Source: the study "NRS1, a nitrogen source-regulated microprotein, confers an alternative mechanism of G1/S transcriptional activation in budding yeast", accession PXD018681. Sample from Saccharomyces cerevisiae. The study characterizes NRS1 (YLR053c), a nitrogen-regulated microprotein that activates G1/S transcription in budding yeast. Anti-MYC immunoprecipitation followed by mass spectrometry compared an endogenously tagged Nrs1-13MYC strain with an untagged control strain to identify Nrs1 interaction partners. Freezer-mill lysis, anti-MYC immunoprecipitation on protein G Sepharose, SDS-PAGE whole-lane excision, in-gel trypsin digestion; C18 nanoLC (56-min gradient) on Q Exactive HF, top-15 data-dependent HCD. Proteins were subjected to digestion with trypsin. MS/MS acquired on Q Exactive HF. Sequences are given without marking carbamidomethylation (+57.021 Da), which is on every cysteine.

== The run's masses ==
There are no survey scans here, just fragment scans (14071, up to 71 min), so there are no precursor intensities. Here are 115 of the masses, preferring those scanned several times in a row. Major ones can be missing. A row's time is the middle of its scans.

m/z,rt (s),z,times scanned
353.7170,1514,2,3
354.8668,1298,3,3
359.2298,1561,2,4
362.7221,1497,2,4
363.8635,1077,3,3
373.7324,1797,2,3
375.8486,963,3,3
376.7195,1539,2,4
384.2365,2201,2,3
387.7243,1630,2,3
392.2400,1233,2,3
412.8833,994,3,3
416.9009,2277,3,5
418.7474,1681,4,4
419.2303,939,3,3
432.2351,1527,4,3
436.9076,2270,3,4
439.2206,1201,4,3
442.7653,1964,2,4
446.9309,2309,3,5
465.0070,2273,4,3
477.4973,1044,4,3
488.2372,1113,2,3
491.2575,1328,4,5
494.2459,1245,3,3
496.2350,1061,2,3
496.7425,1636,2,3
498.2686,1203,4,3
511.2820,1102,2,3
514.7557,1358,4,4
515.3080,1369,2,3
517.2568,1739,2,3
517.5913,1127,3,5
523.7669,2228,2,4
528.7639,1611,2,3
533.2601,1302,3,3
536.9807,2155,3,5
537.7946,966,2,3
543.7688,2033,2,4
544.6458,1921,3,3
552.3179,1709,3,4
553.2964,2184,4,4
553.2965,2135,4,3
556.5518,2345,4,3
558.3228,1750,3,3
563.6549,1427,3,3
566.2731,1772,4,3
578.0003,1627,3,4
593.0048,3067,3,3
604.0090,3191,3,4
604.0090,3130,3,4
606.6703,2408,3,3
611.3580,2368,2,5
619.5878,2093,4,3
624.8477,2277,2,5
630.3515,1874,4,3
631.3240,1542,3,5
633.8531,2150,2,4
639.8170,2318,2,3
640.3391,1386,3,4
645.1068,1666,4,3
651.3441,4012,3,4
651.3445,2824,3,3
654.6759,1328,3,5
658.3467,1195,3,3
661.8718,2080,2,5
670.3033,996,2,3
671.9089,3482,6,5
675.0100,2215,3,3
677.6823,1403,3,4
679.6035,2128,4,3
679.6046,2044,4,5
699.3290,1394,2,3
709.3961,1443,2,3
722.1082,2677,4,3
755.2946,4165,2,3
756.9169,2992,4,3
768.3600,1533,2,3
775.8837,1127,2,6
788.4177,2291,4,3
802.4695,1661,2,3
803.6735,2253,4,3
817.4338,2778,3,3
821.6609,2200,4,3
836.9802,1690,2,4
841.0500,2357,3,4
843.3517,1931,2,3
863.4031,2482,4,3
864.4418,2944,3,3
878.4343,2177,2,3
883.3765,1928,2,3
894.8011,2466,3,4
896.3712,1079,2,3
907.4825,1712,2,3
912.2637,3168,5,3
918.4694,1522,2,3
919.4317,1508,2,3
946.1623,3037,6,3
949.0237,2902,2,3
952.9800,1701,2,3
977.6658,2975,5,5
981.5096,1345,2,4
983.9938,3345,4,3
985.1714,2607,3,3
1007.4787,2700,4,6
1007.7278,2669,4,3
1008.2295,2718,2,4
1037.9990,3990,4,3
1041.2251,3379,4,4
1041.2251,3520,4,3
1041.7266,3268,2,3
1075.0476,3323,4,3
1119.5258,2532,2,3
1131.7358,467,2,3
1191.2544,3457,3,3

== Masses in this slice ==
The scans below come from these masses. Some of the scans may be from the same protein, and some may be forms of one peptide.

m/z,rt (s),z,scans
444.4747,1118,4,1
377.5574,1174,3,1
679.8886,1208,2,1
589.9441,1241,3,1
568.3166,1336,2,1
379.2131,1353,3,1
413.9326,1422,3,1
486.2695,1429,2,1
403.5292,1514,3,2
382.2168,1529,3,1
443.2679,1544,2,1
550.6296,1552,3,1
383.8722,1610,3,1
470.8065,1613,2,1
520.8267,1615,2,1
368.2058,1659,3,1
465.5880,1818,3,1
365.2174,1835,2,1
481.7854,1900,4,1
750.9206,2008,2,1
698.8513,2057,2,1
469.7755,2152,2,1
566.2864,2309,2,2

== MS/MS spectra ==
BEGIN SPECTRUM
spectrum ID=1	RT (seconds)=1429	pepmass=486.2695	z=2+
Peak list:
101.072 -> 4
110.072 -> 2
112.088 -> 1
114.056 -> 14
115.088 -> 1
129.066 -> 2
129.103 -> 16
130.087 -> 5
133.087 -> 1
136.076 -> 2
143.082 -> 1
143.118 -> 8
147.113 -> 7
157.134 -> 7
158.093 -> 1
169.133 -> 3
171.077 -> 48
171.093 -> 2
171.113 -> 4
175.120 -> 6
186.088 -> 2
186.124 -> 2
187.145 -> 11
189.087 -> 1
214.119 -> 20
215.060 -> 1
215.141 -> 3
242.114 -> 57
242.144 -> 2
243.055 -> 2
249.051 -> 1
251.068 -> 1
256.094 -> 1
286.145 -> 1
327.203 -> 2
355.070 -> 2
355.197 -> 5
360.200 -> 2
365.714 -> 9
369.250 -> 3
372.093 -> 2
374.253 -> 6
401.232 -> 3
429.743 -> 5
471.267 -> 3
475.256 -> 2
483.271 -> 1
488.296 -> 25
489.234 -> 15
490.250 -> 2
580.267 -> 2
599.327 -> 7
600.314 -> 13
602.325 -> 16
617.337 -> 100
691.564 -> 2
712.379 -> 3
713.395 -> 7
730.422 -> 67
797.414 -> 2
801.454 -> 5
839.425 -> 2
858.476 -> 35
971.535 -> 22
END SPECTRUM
Peak labels: 147.113: y1+, 374.253: y3+, 488.296: y4+, 617.337: y5+, 730.422: y6+, 365.714: y6++, 801.454: y7+, 401.232: y7++, 858.476: y8+, 429.743: y8++, 114.056: b1+, 171.077: b2+, 242.114: b3+, 355.197: b4+, 129.103: y1-H2O+, 130.087: y1-NH3+, 471.267: y4-NH3+, 599.327: y5-H2O+, 600.314: y5-NH3+, 713.395: y6-NH3+, 580.267: b6-H2O+, 143.082: a2+, 214.119: a3+, 327.203: a4+, 101.072: internal GA-CO, 129.066: internal GA, 158.093: internal NA-CO, 186.088: internal NA, 112.088: imm. R-NH3
Candidates, best first:
#1 [Acetyl]-AGAIENARK (0.99)

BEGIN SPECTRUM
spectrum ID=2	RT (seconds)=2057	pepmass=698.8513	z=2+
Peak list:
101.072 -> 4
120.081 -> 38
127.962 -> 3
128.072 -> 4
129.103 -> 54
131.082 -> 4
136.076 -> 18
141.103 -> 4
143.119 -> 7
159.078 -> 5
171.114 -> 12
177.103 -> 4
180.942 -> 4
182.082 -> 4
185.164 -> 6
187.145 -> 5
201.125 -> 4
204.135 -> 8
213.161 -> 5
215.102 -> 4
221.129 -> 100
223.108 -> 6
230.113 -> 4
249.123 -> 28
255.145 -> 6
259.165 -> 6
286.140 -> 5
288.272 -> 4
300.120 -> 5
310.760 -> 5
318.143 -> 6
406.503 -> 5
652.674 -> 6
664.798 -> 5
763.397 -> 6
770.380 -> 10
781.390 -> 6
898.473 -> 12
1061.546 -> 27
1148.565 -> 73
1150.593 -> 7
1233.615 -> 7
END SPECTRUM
Peak labels: 182.082: y1+, 770.380: y6+, 898.473: y7+, 1061.546: y8+, 1148.565: y9+, 249.123: b2+, 318.143: b3-H2O+, 221.129: a2+, 286.140: internal PST, 120.081: imm. F, 136.076: imm. Y
Candidates, best first:
#1 TFSYKRPSTFY (0.99)

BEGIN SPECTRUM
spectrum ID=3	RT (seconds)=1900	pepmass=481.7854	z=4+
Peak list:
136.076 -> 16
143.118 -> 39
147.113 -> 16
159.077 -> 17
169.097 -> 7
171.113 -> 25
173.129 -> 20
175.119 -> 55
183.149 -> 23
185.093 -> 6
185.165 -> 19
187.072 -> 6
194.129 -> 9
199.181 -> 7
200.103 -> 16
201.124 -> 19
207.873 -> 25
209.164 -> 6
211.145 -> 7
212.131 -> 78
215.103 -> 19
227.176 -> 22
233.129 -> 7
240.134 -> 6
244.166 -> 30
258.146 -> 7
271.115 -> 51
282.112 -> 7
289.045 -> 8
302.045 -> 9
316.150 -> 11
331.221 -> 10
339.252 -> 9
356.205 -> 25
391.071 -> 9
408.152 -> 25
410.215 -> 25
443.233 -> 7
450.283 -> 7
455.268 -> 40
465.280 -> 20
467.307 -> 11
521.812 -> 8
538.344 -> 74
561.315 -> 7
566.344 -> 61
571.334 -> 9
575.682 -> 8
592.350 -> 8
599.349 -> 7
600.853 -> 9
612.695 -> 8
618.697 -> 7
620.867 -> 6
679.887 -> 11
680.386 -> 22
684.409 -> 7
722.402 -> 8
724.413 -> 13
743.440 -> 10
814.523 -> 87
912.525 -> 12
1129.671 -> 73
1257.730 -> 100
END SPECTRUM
Peak labels: 175.119: y1+, 331.221: y2+, 814.523: y6+, 465.280: y7++, 1129.671: y9+, 600.853: y10++, 1257.730: y11+, 679.887: y12++, 575.682: y15+++, 200.103: b2+, 356.205: b3+, 566.344: b5+, 724.413: b7+, 443.233: y3-NH3+, 571.334: y4-NH3+, 684.409: y5-NH3+, 912.525: y7-NH3+, 592.350: y10-NH3++, 538.344: a5+, 159.077: internal TG, 173.129: internal SL-CO, 183.149: internal PI-CO, 199.181: internal LI-CO, 201.124: internal SL, 211.145: internal PI, 227.176: internal LI, 240.134: internal KE-H2O, 258.146: internal KE, 316.150: internal SLD
Candidates, best first:
#1 AQRPITGASLDLIKERR (0.99)

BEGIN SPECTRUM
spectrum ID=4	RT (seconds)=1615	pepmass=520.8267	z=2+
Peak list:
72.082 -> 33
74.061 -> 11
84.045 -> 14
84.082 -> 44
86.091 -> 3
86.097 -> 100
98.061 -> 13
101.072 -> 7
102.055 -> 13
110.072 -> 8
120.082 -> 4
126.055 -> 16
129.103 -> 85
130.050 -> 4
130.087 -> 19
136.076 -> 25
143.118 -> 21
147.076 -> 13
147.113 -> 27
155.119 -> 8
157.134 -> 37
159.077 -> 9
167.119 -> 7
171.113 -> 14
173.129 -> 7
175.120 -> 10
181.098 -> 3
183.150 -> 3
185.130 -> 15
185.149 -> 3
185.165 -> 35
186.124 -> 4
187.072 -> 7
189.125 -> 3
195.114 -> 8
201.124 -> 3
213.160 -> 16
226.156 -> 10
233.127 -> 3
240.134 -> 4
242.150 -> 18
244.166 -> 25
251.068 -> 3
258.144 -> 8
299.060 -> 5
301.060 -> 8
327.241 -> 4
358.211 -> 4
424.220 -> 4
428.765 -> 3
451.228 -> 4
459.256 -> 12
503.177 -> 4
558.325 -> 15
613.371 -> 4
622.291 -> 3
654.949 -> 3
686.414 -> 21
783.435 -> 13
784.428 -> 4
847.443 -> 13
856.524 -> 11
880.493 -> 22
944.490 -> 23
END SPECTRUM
Peak labels: 147.113: y1+, 244.166: y2+, 358.211: y3+, 459.256: y4+, 558.325: y5+, 686.414: y6+, 856.524: y8+, 428.765: y8++, 185.130: b2+, 242.150: b3+, 129.103: y1-H2O+, 130.087: y1-NH3+, 226.156: y2-H2O+, 167.119: b2-H2O+, 157.134: a2+, 72.082: imm. V, 74.061: imm. T, 84.082: imm. K-NH3, 86.097: imm. L/I
Candidates, best first:
#1 ALGIKVTNPK (0.99)

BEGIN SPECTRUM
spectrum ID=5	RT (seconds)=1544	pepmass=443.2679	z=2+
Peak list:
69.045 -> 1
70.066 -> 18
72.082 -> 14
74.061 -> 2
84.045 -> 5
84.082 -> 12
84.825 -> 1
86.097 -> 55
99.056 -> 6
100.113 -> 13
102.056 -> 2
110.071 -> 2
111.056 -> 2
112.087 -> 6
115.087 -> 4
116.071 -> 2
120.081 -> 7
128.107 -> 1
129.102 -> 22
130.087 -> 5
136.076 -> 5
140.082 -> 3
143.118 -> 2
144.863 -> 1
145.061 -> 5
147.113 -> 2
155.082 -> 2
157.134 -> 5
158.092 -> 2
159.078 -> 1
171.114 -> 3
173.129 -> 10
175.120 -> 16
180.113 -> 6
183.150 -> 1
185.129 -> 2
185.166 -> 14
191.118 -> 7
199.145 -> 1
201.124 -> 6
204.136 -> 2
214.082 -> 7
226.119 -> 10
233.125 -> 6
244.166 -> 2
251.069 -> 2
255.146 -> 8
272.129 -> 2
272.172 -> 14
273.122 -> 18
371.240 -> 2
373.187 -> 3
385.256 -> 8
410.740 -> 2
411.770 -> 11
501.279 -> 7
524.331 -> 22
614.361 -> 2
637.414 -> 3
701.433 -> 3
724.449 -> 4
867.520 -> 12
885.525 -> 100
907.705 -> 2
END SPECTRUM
Peak labels: 175.120: y1+, 272.172: y2+, 385.256: y3+, 371.240: y6++, 145.061: b2+, 501.279: b5+, 614.361: b6+, 158.092: y1-NH3+, 255.146: y2-NH3+, 524.331: y4-NH3+, 637.414: y5-NH3+, 724.449: y6-NH3+, 214.082: b3-H2O+, 885.525: precursor+, 70.066: imm. P, 86.097: imm. L/I, 112.087: imm. R-NH3
Candidates, best first:
#1 GSSIRIPR (0.65)

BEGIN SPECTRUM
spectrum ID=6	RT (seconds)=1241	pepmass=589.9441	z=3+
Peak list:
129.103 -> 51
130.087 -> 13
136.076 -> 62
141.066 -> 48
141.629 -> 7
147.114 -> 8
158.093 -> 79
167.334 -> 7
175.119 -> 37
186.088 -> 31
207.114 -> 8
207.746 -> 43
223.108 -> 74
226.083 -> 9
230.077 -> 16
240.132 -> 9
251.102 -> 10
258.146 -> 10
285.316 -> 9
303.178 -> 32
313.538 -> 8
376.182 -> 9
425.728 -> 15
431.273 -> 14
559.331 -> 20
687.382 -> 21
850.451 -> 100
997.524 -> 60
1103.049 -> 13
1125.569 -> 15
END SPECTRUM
Peak labels: 175.119: y1+, 303.178: y2+, 431.273: y3+, 559.331: y4+, 687.382: y5+, 850.451: y6+, 425.728: y6++, 997.524: y7+, 1125.569: y8+, 186.088: b2+, 158.093: a2+, 230.077: internal ND, 136.076: imm. Y
Candidates, best first:
#1 NANDNNQFYQQKQR (0.99)

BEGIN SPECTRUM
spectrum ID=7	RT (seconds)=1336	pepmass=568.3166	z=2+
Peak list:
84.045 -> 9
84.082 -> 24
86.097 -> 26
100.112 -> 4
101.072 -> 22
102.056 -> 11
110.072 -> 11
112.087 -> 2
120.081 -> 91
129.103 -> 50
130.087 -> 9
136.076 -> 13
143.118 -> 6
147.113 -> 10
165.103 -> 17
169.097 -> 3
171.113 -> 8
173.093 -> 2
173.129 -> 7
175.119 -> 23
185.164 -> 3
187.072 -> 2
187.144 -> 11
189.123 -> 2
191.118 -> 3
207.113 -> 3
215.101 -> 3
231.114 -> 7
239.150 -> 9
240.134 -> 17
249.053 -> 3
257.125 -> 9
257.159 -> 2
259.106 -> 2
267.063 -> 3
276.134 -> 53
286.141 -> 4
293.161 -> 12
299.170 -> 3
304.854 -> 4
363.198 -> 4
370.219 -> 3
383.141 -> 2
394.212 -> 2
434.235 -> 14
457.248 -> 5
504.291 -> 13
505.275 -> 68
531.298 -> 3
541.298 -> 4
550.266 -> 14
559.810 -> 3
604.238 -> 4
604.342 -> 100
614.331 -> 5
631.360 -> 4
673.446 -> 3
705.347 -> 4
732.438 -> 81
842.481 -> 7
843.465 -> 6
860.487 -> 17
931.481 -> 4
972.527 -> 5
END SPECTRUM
Peak labels: 175.119: y1+, 363.198: y3+, 434.235: y4+, 505.275: y5+, 604.342: y6+, 732.438: y7+, 860.487: y8+, 504.291: y9++, 276.134: b3+, 631.360: b6+, 842.481: y8-H2O+, 843.465: y8-NH3+, 531.298: y10-NH3++, 614.331: b6-NH3+, 101.072: a2+, 559.810: precursor-NH3++, 143.118: internal VA-CO, 171.113: internal VA, 173.093: internal AT, 257.159: internal QK, 84.045: imm. Q-NH3, 84.082: imm. K-NH3, 112.087: imm. R-NH3, 120.081: imm. F
Candidates, best first:
#1 GAFQKVAATSR (0.99)

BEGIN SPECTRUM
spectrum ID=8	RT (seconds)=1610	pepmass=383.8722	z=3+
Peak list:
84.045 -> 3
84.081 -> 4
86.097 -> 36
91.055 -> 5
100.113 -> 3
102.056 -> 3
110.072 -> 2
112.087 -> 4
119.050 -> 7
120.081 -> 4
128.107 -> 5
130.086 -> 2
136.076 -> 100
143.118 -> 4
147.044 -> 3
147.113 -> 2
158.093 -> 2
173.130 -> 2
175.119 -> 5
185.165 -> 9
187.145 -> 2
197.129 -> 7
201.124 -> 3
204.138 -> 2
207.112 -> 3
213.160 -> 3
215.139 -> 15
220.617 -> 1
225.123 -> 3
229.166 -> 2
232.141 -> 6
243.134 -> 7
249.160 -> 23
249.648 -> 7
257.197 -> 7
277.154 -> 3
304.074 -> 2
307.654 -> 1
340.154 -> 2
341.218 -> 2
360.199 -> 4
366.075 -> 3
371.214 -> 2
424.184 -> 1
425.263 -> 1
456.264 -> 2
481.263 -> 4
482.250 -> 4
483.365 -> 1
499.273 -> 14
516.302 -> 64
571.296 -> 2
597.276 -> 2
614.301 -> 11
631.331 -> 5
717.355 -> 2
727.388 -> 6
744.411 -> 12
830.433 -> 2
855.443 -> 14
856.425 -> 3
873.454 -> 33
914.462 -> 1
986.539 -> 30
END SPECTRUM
Peak labels: 175.119: y1+, 232.141: y2+, 516.302: y4+, 631.331: y5+, 744.411: y6+, 873.454: y7+, 986.539: y8+, 277.154: b2+, 158.093: y1-NH3+, 371.214: y3-NH3+, 499.273: y4-NH3+, 614.301: y5-NH3+, 307.654: y5-NH3++, 727.388: y6-NH3+, 855.443: y7-H2O+, 856.425: y7-NH3+, 249.160: a2+, 215.139: internal LE-CO, 225.123: internal LE-H2O, 243.134: internal LE, 84.045: imm. E-H2O, 86.097: imm. L/I, 102.056: imm. E, 112.087: imm. R-NH3, 136.076: imm. Y
Candidates, best first:
#1 YLELDQRGR (0.99)

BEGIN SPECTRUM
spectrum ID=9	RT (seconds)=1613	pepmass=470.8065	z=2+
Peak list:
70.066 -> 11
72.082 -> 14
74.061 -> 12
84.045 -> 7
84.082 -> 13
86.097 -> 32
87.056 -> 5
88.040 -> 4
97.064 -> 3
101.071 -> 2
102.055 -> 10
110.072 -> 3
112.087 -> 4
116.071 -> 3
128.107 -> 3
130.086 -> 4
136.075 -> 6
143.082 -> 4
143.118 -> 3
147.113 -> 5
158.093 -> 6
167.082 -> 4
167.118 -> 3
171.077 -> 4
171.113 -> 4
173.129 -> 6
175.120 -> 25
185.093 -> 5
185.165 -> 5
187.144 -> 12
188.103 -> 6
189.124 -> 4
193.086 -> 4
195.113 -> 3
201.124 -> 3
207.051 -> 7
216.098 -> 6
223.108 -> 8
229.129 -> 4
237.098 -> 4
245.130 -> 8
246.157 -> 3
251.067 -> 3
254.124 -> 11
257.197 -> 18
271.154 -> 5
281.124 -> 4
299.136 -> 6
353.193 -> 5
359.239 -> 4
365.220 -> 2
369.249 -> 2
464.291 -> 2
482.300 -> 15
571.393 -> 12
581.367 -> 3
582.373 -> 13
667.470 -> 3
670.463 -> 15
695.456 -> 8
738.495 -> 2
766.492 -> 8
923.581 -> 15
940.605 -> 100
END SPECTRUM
Peak labels: 175.120: y1+, 246.157: y2+, 359.239: y3+, 571.393: y5+, 670.463: y6+, 271.154: b2+, 582.373: b5+, 695.456: b6+, 766.492: b7+, 158.093: y1-NH3+, 229.129: y2-NH3+, 254.124: b2-NH3+, 353.193: b3-NH3+, 87.056: a1+, 738.495: a7+, 940.605: precursor+, 72.082: imm. V, 86.097: imm. L/I, 112.087: imm. R-NH3
Candidates, best first:
#1 NRVVILAR (0.99)

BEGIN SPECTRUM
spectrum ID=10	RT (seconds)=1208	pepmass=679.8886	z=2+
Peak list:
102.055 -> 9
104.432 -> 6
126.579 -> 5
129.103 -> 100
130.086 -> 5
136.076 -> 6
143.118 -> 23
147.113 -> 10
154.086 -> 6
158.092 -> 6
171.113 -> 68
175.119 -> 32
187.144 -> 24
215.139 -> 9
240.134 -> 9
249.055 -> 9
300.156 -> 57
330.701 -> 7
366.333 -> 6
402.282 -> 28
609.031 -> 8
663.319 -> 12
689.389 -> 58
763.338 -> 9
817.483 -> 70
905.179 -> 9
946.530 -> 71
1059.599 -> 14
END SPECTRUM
Peak labels: 175.119: y1+, 402.282: y3+, 689.389: y6+, 817.483: y7+, 946.530: y8+, 1059.599: y9+, 171.113: b2+, 300.156: b3+, 158.092: y1-NH3+, 143.118: a2+, 102.055: imm. E
Candidates, best first:
#1 VAEIEKTADVKR (0.99)

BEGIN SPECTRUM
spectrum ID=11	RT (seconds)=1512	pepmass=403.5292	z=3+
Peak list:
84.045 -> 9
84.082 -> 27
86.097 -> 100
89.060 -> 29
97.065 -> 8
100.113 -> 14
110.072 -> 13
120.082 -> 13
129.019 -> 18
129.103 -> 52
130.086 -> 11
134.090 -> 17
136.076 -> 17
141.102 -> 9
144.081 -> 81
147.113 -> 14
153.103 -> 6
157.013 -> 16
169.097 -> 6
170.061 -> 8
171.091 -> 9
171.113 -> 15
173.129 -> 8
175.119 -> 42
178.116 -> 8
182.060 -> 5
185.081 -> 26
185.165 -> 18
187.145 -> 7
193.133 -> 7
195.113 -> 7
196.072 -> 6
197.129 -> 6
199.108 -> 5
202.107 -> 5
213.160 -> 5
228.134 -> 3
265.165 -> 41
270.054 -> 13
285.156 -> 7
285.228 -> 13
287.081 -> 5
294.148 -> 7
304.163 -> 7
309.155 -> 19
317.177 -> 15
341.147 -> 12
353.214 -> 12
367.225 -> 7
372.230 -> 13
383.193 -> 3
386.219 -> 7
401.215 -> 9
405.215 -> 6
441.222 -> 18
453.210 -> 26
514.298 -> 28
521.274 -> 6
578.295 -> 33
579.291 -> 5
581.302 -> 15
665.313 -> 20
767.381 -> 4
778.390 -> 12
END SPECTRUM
Peak labels: 175.119: y1+, 453.210: y3+, 581.302: y4+, 767.381: y5+, 199.108: b2+, 309.155: b4-H2O+, 171.113: a2+, 84.082: imm. K-NH3, 136.076: imm. Y
Candidates, best first:
#1 TPAGDWKYDR (0.90)

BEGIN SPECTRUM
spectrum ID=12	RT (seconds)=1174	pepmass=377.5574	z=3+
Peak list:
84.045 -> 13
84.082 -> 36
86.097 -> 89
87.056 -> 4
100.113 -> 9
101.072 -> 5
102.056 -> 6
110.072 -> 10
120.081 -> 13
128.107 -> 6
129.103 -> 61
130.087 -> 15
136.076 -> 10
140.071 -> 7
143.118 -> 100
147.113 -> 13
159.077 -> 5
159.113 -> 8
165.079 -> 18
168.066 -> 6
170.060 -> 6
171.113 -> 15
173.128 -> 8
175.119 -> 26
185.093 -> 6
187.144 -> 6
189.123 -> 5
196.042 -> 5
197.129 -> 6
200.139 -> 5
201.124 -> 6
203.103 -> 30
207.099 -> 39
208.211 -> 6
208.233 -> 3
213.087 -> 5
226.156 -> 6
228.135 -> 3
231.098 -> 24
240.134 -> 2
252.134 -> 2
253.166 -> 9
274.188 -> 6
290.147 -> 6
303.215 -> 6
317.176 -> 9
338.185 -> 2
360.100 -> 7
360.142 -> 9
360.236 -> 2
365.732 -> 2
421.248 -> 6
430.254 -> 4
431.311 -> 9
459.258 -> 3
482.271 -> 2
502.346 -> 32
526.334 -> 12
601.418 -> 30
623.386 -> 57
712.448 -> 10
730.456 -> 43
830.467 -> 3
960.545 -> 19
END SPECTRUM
Peak labels: 175.119: y1+, 303.215: y2+, 431.311: y3+, 502.346: y4+, 601.418: y5+, 730.456: y6+, 365.732: y6++, 430.254: y7++, 960.545: y8+, 171.113: b2+, 712.448: y6-H2O+, 421.248: y7-H2O++, 143.118: a2+, 200.139: internal AK, 203.103: internal TE-CO, 213.087: internal TE-H2O, 231.098: internal TE, 360.142: internal TEE, 84.045: imm. E-H2O, 84.082: imm. K-NH3, 86.097: imm. L/I, 102.056: imm. E
Candidates, best first:
#1 GITEEVAKKR (0.99)

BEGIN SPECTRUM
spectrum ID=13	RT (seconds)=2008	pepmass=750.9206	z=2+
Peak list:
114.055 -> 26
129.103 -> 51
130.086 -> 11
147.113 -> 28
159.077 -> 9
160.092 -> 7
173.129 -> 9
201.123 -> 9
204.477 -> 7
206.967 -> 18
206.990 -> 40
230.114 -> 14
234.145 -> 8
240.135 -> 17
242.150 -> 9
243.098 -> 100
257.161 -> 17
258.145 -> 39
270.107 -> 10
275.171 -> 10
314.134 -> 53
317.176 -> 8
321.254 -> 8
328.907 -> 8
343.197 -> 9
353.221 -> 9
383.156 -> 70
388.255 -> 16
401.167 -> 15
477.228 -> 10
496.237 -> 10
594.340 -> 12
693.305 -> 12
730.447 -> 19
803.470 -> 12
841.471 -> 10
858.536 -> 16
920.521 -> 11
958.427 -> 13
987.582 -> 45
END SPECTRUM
Peak labels: 147.113: y1+, 275.171: y2+, 388.255: y3+, 730.447: y6+, 858.536: y7+, 987.582: y8+, 114.055: b1+, 243.098: b2+, 314.134: b3+, 401.167: b4+, 129.103: y1-H2O+, 130.086: y1-NH3+, 257.161: y2-H2O+, 258.145: y2-NH3+, 383.156: b4-H2O+, 496.237: b5-H2O+, 159.077: internal AS, 173.129: internal SI-CO, 201.123: internal SI, 230.114: internal TQ, 242.150: internal QI, 343.197: internal TQI
Candidates, best first:
#1 [Acetyl]-AEASIEKTQILQK (0.99)

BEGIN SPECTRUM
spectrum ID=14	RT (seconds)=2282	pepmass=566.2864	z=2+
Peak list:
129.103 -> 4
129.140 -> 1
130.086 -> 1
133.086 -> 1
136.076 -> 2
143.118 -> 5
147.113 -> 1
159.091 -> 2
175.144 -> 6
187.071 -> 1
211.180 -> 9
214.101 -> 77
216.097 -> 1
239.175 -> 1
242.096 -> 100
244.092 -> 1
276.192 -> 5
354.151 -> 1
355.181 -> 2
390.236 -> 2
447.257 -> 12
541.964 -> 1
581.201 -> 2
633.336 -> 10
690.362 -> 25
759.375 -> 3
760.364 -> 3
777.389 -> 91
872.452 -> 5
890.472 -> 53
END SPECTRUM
Peak labels: none
Candidates, best first: unassigned

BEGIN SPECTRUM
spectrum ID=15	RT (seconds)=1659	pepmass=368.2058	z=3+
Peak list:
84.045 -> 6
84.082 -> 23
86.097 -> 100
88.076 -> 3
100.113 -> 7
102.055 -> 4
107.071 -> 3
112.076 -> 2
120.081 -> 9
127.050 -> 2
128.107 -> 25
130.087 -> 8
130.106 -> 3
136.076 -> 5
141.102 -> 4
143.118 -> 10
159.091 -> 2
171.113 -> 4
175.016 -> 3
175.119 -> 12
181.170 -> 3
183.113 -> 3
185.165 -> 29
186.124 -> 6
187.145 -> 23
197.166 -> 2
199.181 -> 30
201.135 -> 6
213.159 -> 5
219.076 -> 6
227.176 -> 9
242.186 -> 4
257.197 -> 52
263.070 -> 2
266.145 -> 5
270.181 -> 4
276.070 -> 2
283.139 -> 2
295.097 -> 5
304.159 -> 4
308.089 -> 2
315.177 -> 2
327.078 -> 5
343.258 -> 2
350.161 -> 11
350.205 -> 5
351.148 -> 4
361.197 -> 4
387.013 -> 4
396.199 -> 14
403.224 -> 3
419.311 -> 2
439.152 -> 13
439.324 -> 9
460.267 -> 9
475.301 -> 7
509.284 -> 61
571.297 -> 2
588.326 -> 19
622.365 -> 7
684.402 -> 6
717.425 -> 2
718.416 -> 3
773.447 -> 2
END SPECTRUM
Peak labels: 175.119: y1+, 361.197: y2+, 460.267: y3+, 588.326: y4+, 773.447: y6+, 571.297: y4-NH3+, 350.205: y5-NH3++, 187.145: a2+, 84.045: imm. Q-NH3, 84.082: imm. K-NH3, 86.097: imm. L/I, 159.091: imm. W
Candidates, best first:
#1 TLDGKQVWR (0.99)

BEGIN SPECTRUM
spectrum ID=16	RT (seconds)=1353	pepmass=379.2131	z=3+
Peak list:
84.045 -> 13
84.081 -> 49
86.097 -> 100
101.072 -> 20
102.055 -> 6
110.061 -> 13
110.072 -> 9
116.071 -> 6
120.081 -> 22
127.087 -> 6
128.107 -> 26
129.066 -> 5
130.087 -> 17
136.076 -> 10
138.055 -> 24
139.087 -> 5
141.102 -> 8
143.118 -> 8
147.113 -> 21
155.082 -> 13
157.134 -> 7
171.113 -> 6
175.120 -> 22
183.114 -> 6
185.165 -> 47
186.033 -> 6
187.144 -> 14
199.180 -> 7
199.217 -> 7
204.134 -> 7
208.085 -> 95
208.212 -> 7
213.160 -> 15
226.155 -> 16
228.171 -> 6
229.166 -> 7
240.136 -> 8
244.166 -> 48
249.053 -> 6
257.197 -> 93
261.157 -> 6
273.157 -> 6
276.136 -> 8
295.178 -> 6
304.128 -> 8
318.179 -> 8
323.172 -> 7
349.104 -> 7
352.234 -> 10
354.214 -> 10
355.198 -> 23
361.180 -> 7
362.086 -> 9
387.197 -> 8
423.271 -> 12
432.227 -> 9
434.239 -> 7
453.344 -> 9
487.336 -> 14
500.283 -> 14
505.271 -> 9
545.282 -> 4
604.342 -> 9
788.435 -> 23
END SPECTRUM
The same neutral mass as scan 7, at another charge and at about the same time. Recurring here: scan 7's b3+, y1+, y4+, y5+ and y6+.
Peak labels: 175.120: y1+, 434.239: y4+, 505.271: y5+, 604.342: y6+, 129.066: b2+, 276.136: b3+, 101.072: a2+, 84.045: imm. Q-NH3, 84.081: imm. K-NH3, 120.081: imm. F
Candidates, best first:
#1 GAFQKVAATSR (0.90)

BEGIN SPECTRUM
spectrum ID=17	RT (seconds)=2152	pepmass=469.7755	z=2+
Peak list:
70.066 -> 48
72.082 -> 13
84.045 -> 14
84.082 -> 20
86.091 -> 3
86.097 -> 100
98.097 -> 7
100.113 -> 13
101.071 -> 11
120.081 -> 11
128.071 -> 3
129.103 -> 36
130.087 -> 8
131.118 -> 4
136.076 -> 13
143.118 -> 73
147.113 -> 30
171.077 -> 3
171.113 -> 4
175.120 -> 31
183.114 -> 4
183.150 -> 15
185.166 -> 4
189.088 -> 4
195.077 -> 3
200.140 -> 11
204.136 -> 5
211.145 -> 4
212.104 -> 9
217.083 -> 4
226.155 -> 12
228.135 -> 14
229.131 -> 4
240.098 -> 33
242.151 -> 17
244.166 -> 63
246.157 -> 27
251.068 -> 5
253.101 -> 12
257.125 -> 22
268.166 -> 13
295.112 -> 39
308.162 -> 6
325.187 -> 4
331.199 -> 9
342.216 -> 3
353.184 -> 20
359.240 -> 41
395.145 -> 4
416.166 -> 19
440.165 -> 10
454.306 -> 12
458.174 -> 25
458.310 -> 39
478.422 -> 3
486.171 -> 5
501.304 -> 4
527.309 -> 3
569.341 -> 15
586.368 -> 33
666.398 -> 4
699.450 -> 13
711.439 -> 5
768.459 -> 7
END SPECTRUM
Peak labels: 175.120: y1+, 246.157: y2+, 359.240: y3+, 458.310: y4+, 586.368: y5+, 699.450: y6+, 240.098: b2+, 353.184: b3+, 229.131: y2-NH3+, 342.216: y3-NH3+, 569.341: y5-NH3+, 84.045: a1+, 212.104: a2+, 325.187: a3+, 454.306: internal LQVL, 72.082: imm. V, 86.097: imm. L/I, 101.071: imm. Q
Candidates, best first:
#1 [Gln->pyro-Glu]-QQLQVLAR (0.99)

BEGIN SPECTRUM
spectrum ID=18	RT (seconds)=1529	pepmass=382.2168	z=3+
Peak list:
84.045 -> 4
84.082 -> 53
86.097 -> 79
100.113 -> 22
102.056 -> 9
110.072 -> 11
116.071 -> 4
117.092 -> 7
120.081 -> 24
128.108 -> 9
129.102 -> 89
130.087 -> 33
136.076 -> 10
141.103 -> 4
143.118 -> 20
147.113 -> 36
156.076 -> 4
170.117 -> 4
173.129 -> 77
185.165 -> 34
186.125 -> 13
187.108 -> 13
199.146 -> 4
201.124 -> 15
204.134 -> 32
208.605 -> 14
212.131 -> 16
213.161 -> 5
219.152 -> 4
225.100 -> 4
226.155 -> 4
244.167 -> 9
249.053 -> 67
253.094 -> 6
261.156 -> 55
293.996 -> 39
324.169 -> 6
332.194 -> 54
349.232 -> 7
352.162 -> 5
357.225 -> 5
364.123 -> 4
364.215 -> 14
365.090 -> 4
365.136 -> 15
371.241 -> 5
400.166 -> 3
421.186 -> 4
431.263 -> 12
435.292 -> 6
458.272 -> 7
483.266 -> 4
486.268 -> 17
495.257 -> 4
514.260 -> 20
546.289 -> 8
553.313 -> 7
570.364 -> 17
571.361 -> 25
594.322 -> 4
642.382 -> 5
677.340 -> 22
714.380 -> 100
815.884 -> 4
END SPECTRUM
Peak labels: 147.113: y1+, 204.134: y2+, 261.156: y3+, 332.194: y4+, 431.263: y5+, 546.289: y6+, 201.124: b2+, 357.225: b3+, 486.268: b4+, 714.380: b6+, 129.102: y1-H2O+, 130.087: y1-NH3+, 186.125: y2-H2O+, 187.108: y2-NH3+, 173.129: a2+, 458.272: a4+, 514.260: internal REID, 84.045: imm. E-H2O, 84.082: imm. K-NH3, 86.097: imm. L/I, 102.056: imm. E
Candidates, best first:
#1 SIREIDVAGGK (0.99)

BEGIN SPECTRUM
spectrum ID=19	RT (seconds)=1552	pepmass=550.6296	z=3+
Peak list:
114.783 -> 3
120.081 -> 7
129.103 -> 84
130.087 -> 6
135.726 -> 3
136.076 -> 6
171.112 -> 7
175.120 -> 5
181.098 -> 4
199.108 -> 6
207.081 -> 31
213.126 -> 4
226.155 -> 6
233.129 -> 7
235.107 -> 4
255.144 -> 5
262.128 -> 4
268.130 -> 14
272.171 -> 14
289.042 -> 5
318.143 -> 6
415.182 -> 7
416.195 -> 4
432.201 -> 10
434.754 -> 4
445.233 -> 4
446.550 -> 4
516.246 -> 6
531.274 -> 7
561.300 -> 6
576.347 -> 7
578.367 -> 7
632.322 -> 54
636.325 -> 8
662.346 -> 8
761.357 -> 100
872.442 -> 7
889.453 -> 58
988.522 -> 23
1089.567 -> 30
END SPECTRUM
Peak labels: 175.120: y1+, 889.453: y8+, 445.233: y8++, 988.522: y9+, 662.346: b6+, 872.442: y8-NH3+, 120.081: imm. F
Candidates, best first:
#1 LNSFISVAAQLAMER (0.60)

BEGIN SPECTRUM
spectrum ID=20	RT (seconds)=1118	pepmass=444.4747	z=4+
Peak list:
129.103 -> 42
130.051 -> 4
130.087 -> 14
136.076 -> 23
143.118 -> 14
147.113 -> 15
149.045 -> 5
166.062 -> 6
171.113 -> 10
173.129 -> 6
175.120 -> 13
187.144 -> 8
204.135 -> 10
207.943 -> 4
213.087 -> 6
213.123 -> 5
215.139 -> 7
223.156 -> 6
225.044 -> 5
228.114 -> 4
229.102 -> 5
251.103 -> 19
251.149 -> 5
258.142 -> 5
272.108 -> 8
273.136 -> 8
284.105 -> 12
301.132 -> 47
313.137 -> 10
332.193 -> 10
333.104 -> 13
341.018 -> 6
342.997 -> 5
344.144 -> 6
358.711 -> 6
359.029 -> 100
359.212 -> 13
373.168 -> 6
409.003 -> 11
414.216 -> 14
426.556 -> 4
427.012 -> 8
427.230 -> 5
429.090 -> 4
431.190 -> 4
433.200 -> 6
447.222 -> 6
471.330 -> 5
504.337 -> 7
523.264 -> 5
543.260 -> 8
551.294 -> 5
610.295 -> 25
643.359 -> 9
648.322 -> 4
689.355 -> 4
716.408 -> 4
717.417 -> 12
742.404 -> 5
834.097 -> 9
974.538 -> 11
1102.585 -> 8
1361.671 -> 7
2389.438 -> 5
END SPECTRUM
Peak labels: 147.113: y1+, 332.193: y3+, 447.222: y4+, 974.538: y9+, 1361.671: y12+, 301.132: b2+, 414.216: b3+, 543.260: b4+, 129.103: y1-H2O+, 130.087: y1-NH3+, 258.142: y2-NH3+, 273.136: a2+, 136.076: imm. Y
Candidates, best first:
#1 YHIEEEGSRKVDGQK (0.99)

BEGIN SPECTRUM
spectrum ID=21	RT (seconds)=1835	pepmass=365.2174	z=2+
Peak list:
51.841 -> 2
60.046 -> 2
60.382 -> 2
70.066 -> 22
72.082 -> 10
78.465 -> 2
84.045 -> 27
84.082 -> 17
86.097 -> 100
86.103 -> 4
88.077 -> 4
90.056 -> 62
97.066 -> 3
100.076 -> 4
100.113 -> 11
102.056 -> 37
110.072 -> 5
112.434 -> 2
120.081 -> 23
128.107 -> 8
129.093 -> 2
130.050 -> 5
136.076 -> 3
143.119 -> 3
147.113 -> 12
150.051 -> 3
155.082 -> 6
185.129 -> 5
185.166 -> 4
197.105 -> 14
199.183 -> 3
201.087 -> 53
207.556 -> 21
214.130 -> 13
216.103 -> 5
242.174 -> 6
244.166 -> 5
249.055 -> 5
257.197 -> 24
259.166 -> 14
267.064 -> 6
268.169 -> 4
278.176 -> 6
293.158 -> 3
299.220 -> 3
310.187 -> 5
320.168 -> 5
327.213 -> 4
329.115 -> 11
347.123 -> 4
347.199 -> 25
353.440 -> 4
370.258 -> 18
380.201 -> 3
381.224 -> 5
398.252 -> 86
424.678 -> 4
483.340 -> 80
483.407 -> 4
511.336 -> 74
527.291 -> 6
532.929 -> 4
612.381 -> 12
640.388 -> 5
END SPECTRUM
Peak labels: 90.056: y1+, 214.130: b2+, 327.213: b3+, 398.252: b4+, 511.336: b5+, 640.388: b6+, 201.087: y2-H2O+, 197.105: b2-NH3+, 310.187: b3-NH3+, 381.224: b4-NH3+, 299.220: a3+, 370.258: a4+, 483.340: a5+, 612.381: a6+, 185.129: internal LA, 84.045: imm. E-H2O, 86.097: imm. L/I, 102.056: imm. E
Candidates, best first:
#1 GRLALEA (0.95)

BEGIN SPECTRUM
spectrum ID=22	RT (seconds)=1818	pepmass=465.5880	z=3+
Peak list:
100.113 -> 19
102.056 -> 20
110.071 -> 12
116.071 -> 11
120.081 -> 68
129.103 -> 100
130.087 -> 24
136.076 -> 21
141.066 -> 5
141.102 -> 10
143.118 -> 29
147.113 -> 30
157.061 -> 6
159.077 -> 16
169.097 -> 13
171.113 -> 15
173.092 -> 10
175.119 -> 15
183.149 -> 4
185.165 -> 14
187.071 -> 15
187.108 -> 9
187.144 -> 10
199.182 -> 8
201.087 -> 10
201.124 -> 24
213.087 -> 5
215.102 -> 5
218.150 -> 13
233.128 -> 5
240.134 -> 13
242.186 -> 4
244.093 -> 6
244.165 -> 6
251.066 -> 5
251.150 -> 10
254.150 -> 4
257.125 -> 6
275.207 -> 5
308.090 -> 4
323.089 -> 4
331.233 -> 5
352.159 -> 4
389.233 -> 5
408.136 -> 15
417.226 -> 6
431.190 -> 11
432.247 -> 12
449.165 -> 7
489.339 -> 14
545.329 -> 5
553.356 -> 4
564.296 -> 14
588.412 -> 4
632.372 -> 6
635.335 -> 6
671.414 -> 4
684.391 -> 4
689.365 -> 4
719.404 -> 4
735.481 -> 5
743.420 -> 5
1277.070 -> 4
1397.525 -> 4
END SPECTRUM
Peak labels: 147.113: y1+, 218.150: y2+, 331.233: y3+, 417.226: b3+, 564.296: b4+, 635.335: b5+, 129.103: y1-H2O+, 130.087: y1-NH3+, 201.124: y2-NH3+, 389.233: a3+, 102.056: imm. E, 120.081: imm. F
Candidates, best first:
#1 M[Oxidation]RIFASNEVIAK (0.99)

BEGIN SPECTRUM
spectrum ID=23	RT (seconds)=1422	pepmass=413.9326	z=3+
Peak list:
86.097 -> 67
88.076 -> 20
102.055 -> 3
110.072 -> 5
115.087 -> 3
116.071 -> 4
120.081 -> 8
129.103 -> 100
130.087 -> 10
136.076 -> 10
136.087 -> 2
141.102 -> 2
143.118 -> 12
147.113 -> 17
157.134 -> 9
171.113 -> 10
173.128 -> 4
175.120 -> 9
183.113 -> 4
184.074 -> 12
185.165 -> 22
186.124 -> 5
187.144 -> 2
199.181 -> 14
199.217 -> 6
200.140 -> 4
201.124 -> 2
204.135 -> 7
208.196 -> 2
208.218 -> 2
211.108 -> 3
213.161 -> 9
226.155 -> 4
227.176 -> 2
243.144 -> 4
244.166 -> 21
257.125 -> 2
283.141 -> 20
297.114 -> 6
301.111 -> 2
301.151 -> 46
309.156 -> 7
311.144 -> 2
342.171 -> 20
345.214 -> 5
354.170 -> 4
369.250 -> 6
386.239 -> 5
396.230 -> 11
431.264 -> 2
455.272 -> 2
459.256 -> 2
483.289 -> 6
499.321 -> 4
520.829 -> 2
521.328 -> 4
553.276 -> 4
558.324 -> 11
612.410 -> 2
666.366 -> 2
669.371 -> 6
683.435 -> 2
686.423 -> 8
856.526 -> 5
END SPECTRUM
Compared with scan 4, the neutral mass is about 199.14 Da heavier. The peaks in common include that scan's y1+, y2+, y4+, y5+, y6+ and y8+.
Peak labels: 147.113: y1+, 244.166: y2+, 459.256: y4+, 558.324: y5+, 686.423: y6+, 856.526: y8+, 520.829: y10++, 200.140: b2+, 129.103: y1-H2O+, 130.087: y1-NH3+, 226.155: y2-H2O+, 183.113: b2-NH3+, 86.097: imm. L/I
Candidates, best first:
#1 AKALGIKVTNPK (0.98)

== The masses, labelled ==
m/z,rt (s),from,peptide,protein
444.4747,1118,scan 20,YHIEEEGSRKVDGQK,PGK1
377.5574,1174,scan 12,GITEEVAKKR,RPL24A (or a close relative)
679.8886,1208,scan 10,VAEIEKTADVKR,RPL20A
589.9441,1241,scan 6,NANDNNQFYQQKQR,PAB1
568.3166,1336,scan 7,GAFQKVAATSR,RPL24A (or a close relative)
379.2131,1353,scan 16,GAFQKVAATSR,RPL24A (or a close relative)
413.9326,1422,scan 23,AKALGIKVTNPK,RPL32
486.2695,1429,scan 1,[Acetyl]-AGAIENARK,VMA1
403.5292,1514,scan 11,TPAGDWKYDR,FAS2
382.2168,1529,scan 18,SIREIDVAGGK,RPS7A
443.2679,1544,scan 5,GSSIRIPR (uncertain),"GLN1, if the peptide is right"
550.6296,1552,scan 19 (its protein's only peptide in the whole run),LNSFISVAAQLAMER (uncertain),"SAN1, if the peptide is right (rests on one peptide)"
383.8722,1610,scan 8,YLELDQRGR,GLN1
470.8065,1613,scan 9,NRVVILAR,RPL32
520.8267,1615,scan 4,ALGIKVTNPK,RPL32
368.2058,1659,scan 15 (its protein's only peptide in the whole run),TLDGKQVWR,ALA1 (rests on one peptide)
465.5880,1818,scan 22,M[Oxidation]RIFASNEVIAK,RPL20A
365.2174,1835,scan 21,GRLALEA,RPL32
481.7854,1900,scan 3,AQRPITGASLDLIKERR,RPL24A (or a close relative)
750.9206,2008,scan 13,[Acetyl]-AEASIEKTQILQK,GLN1
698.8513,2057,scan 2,TFSYKRPSTFY,RPL20A
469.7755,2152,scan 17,[Gln->pyro-Glu]-QQLQVLAR,FAS2
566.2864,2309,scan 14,not assigned,-

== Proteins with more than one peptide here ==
- Scans 2, 10 and 22: 3 peptides of Large ribosomal subunit protein eL20A (RPL20A, P0CX23). These scans cover residues 27-38, 126-137 and 162-172 of its 172 residues.
- Scans 3, 7, 12 and 16: 3 peptides of Large ribosomal subunit protein eL24A (RPL24A, P04449). These scans cover residues 62-71, 78-94 and 145-155 of its 155 residues. Each could also come from a close relative.
- Scans 4, 9, 21 and 23: 4 peptides of Large ribosomal subunit protein eL32 (RPL32, P38061). These scans cover residues 104-130 of its 130 residues.
- Scans 8 and 13: 2 peptides of Glutamine synthetase (GLN1, P32288). These scans cover residues 2-23 of its 370 residues. Scan 5 may belong here too.
- Scans 11 and 17: 2 peptides of Fatty acid synthase subunit alpha (FAS2, P19097). These scans cover residues 341-348 and 644-653 of its 1887 residues.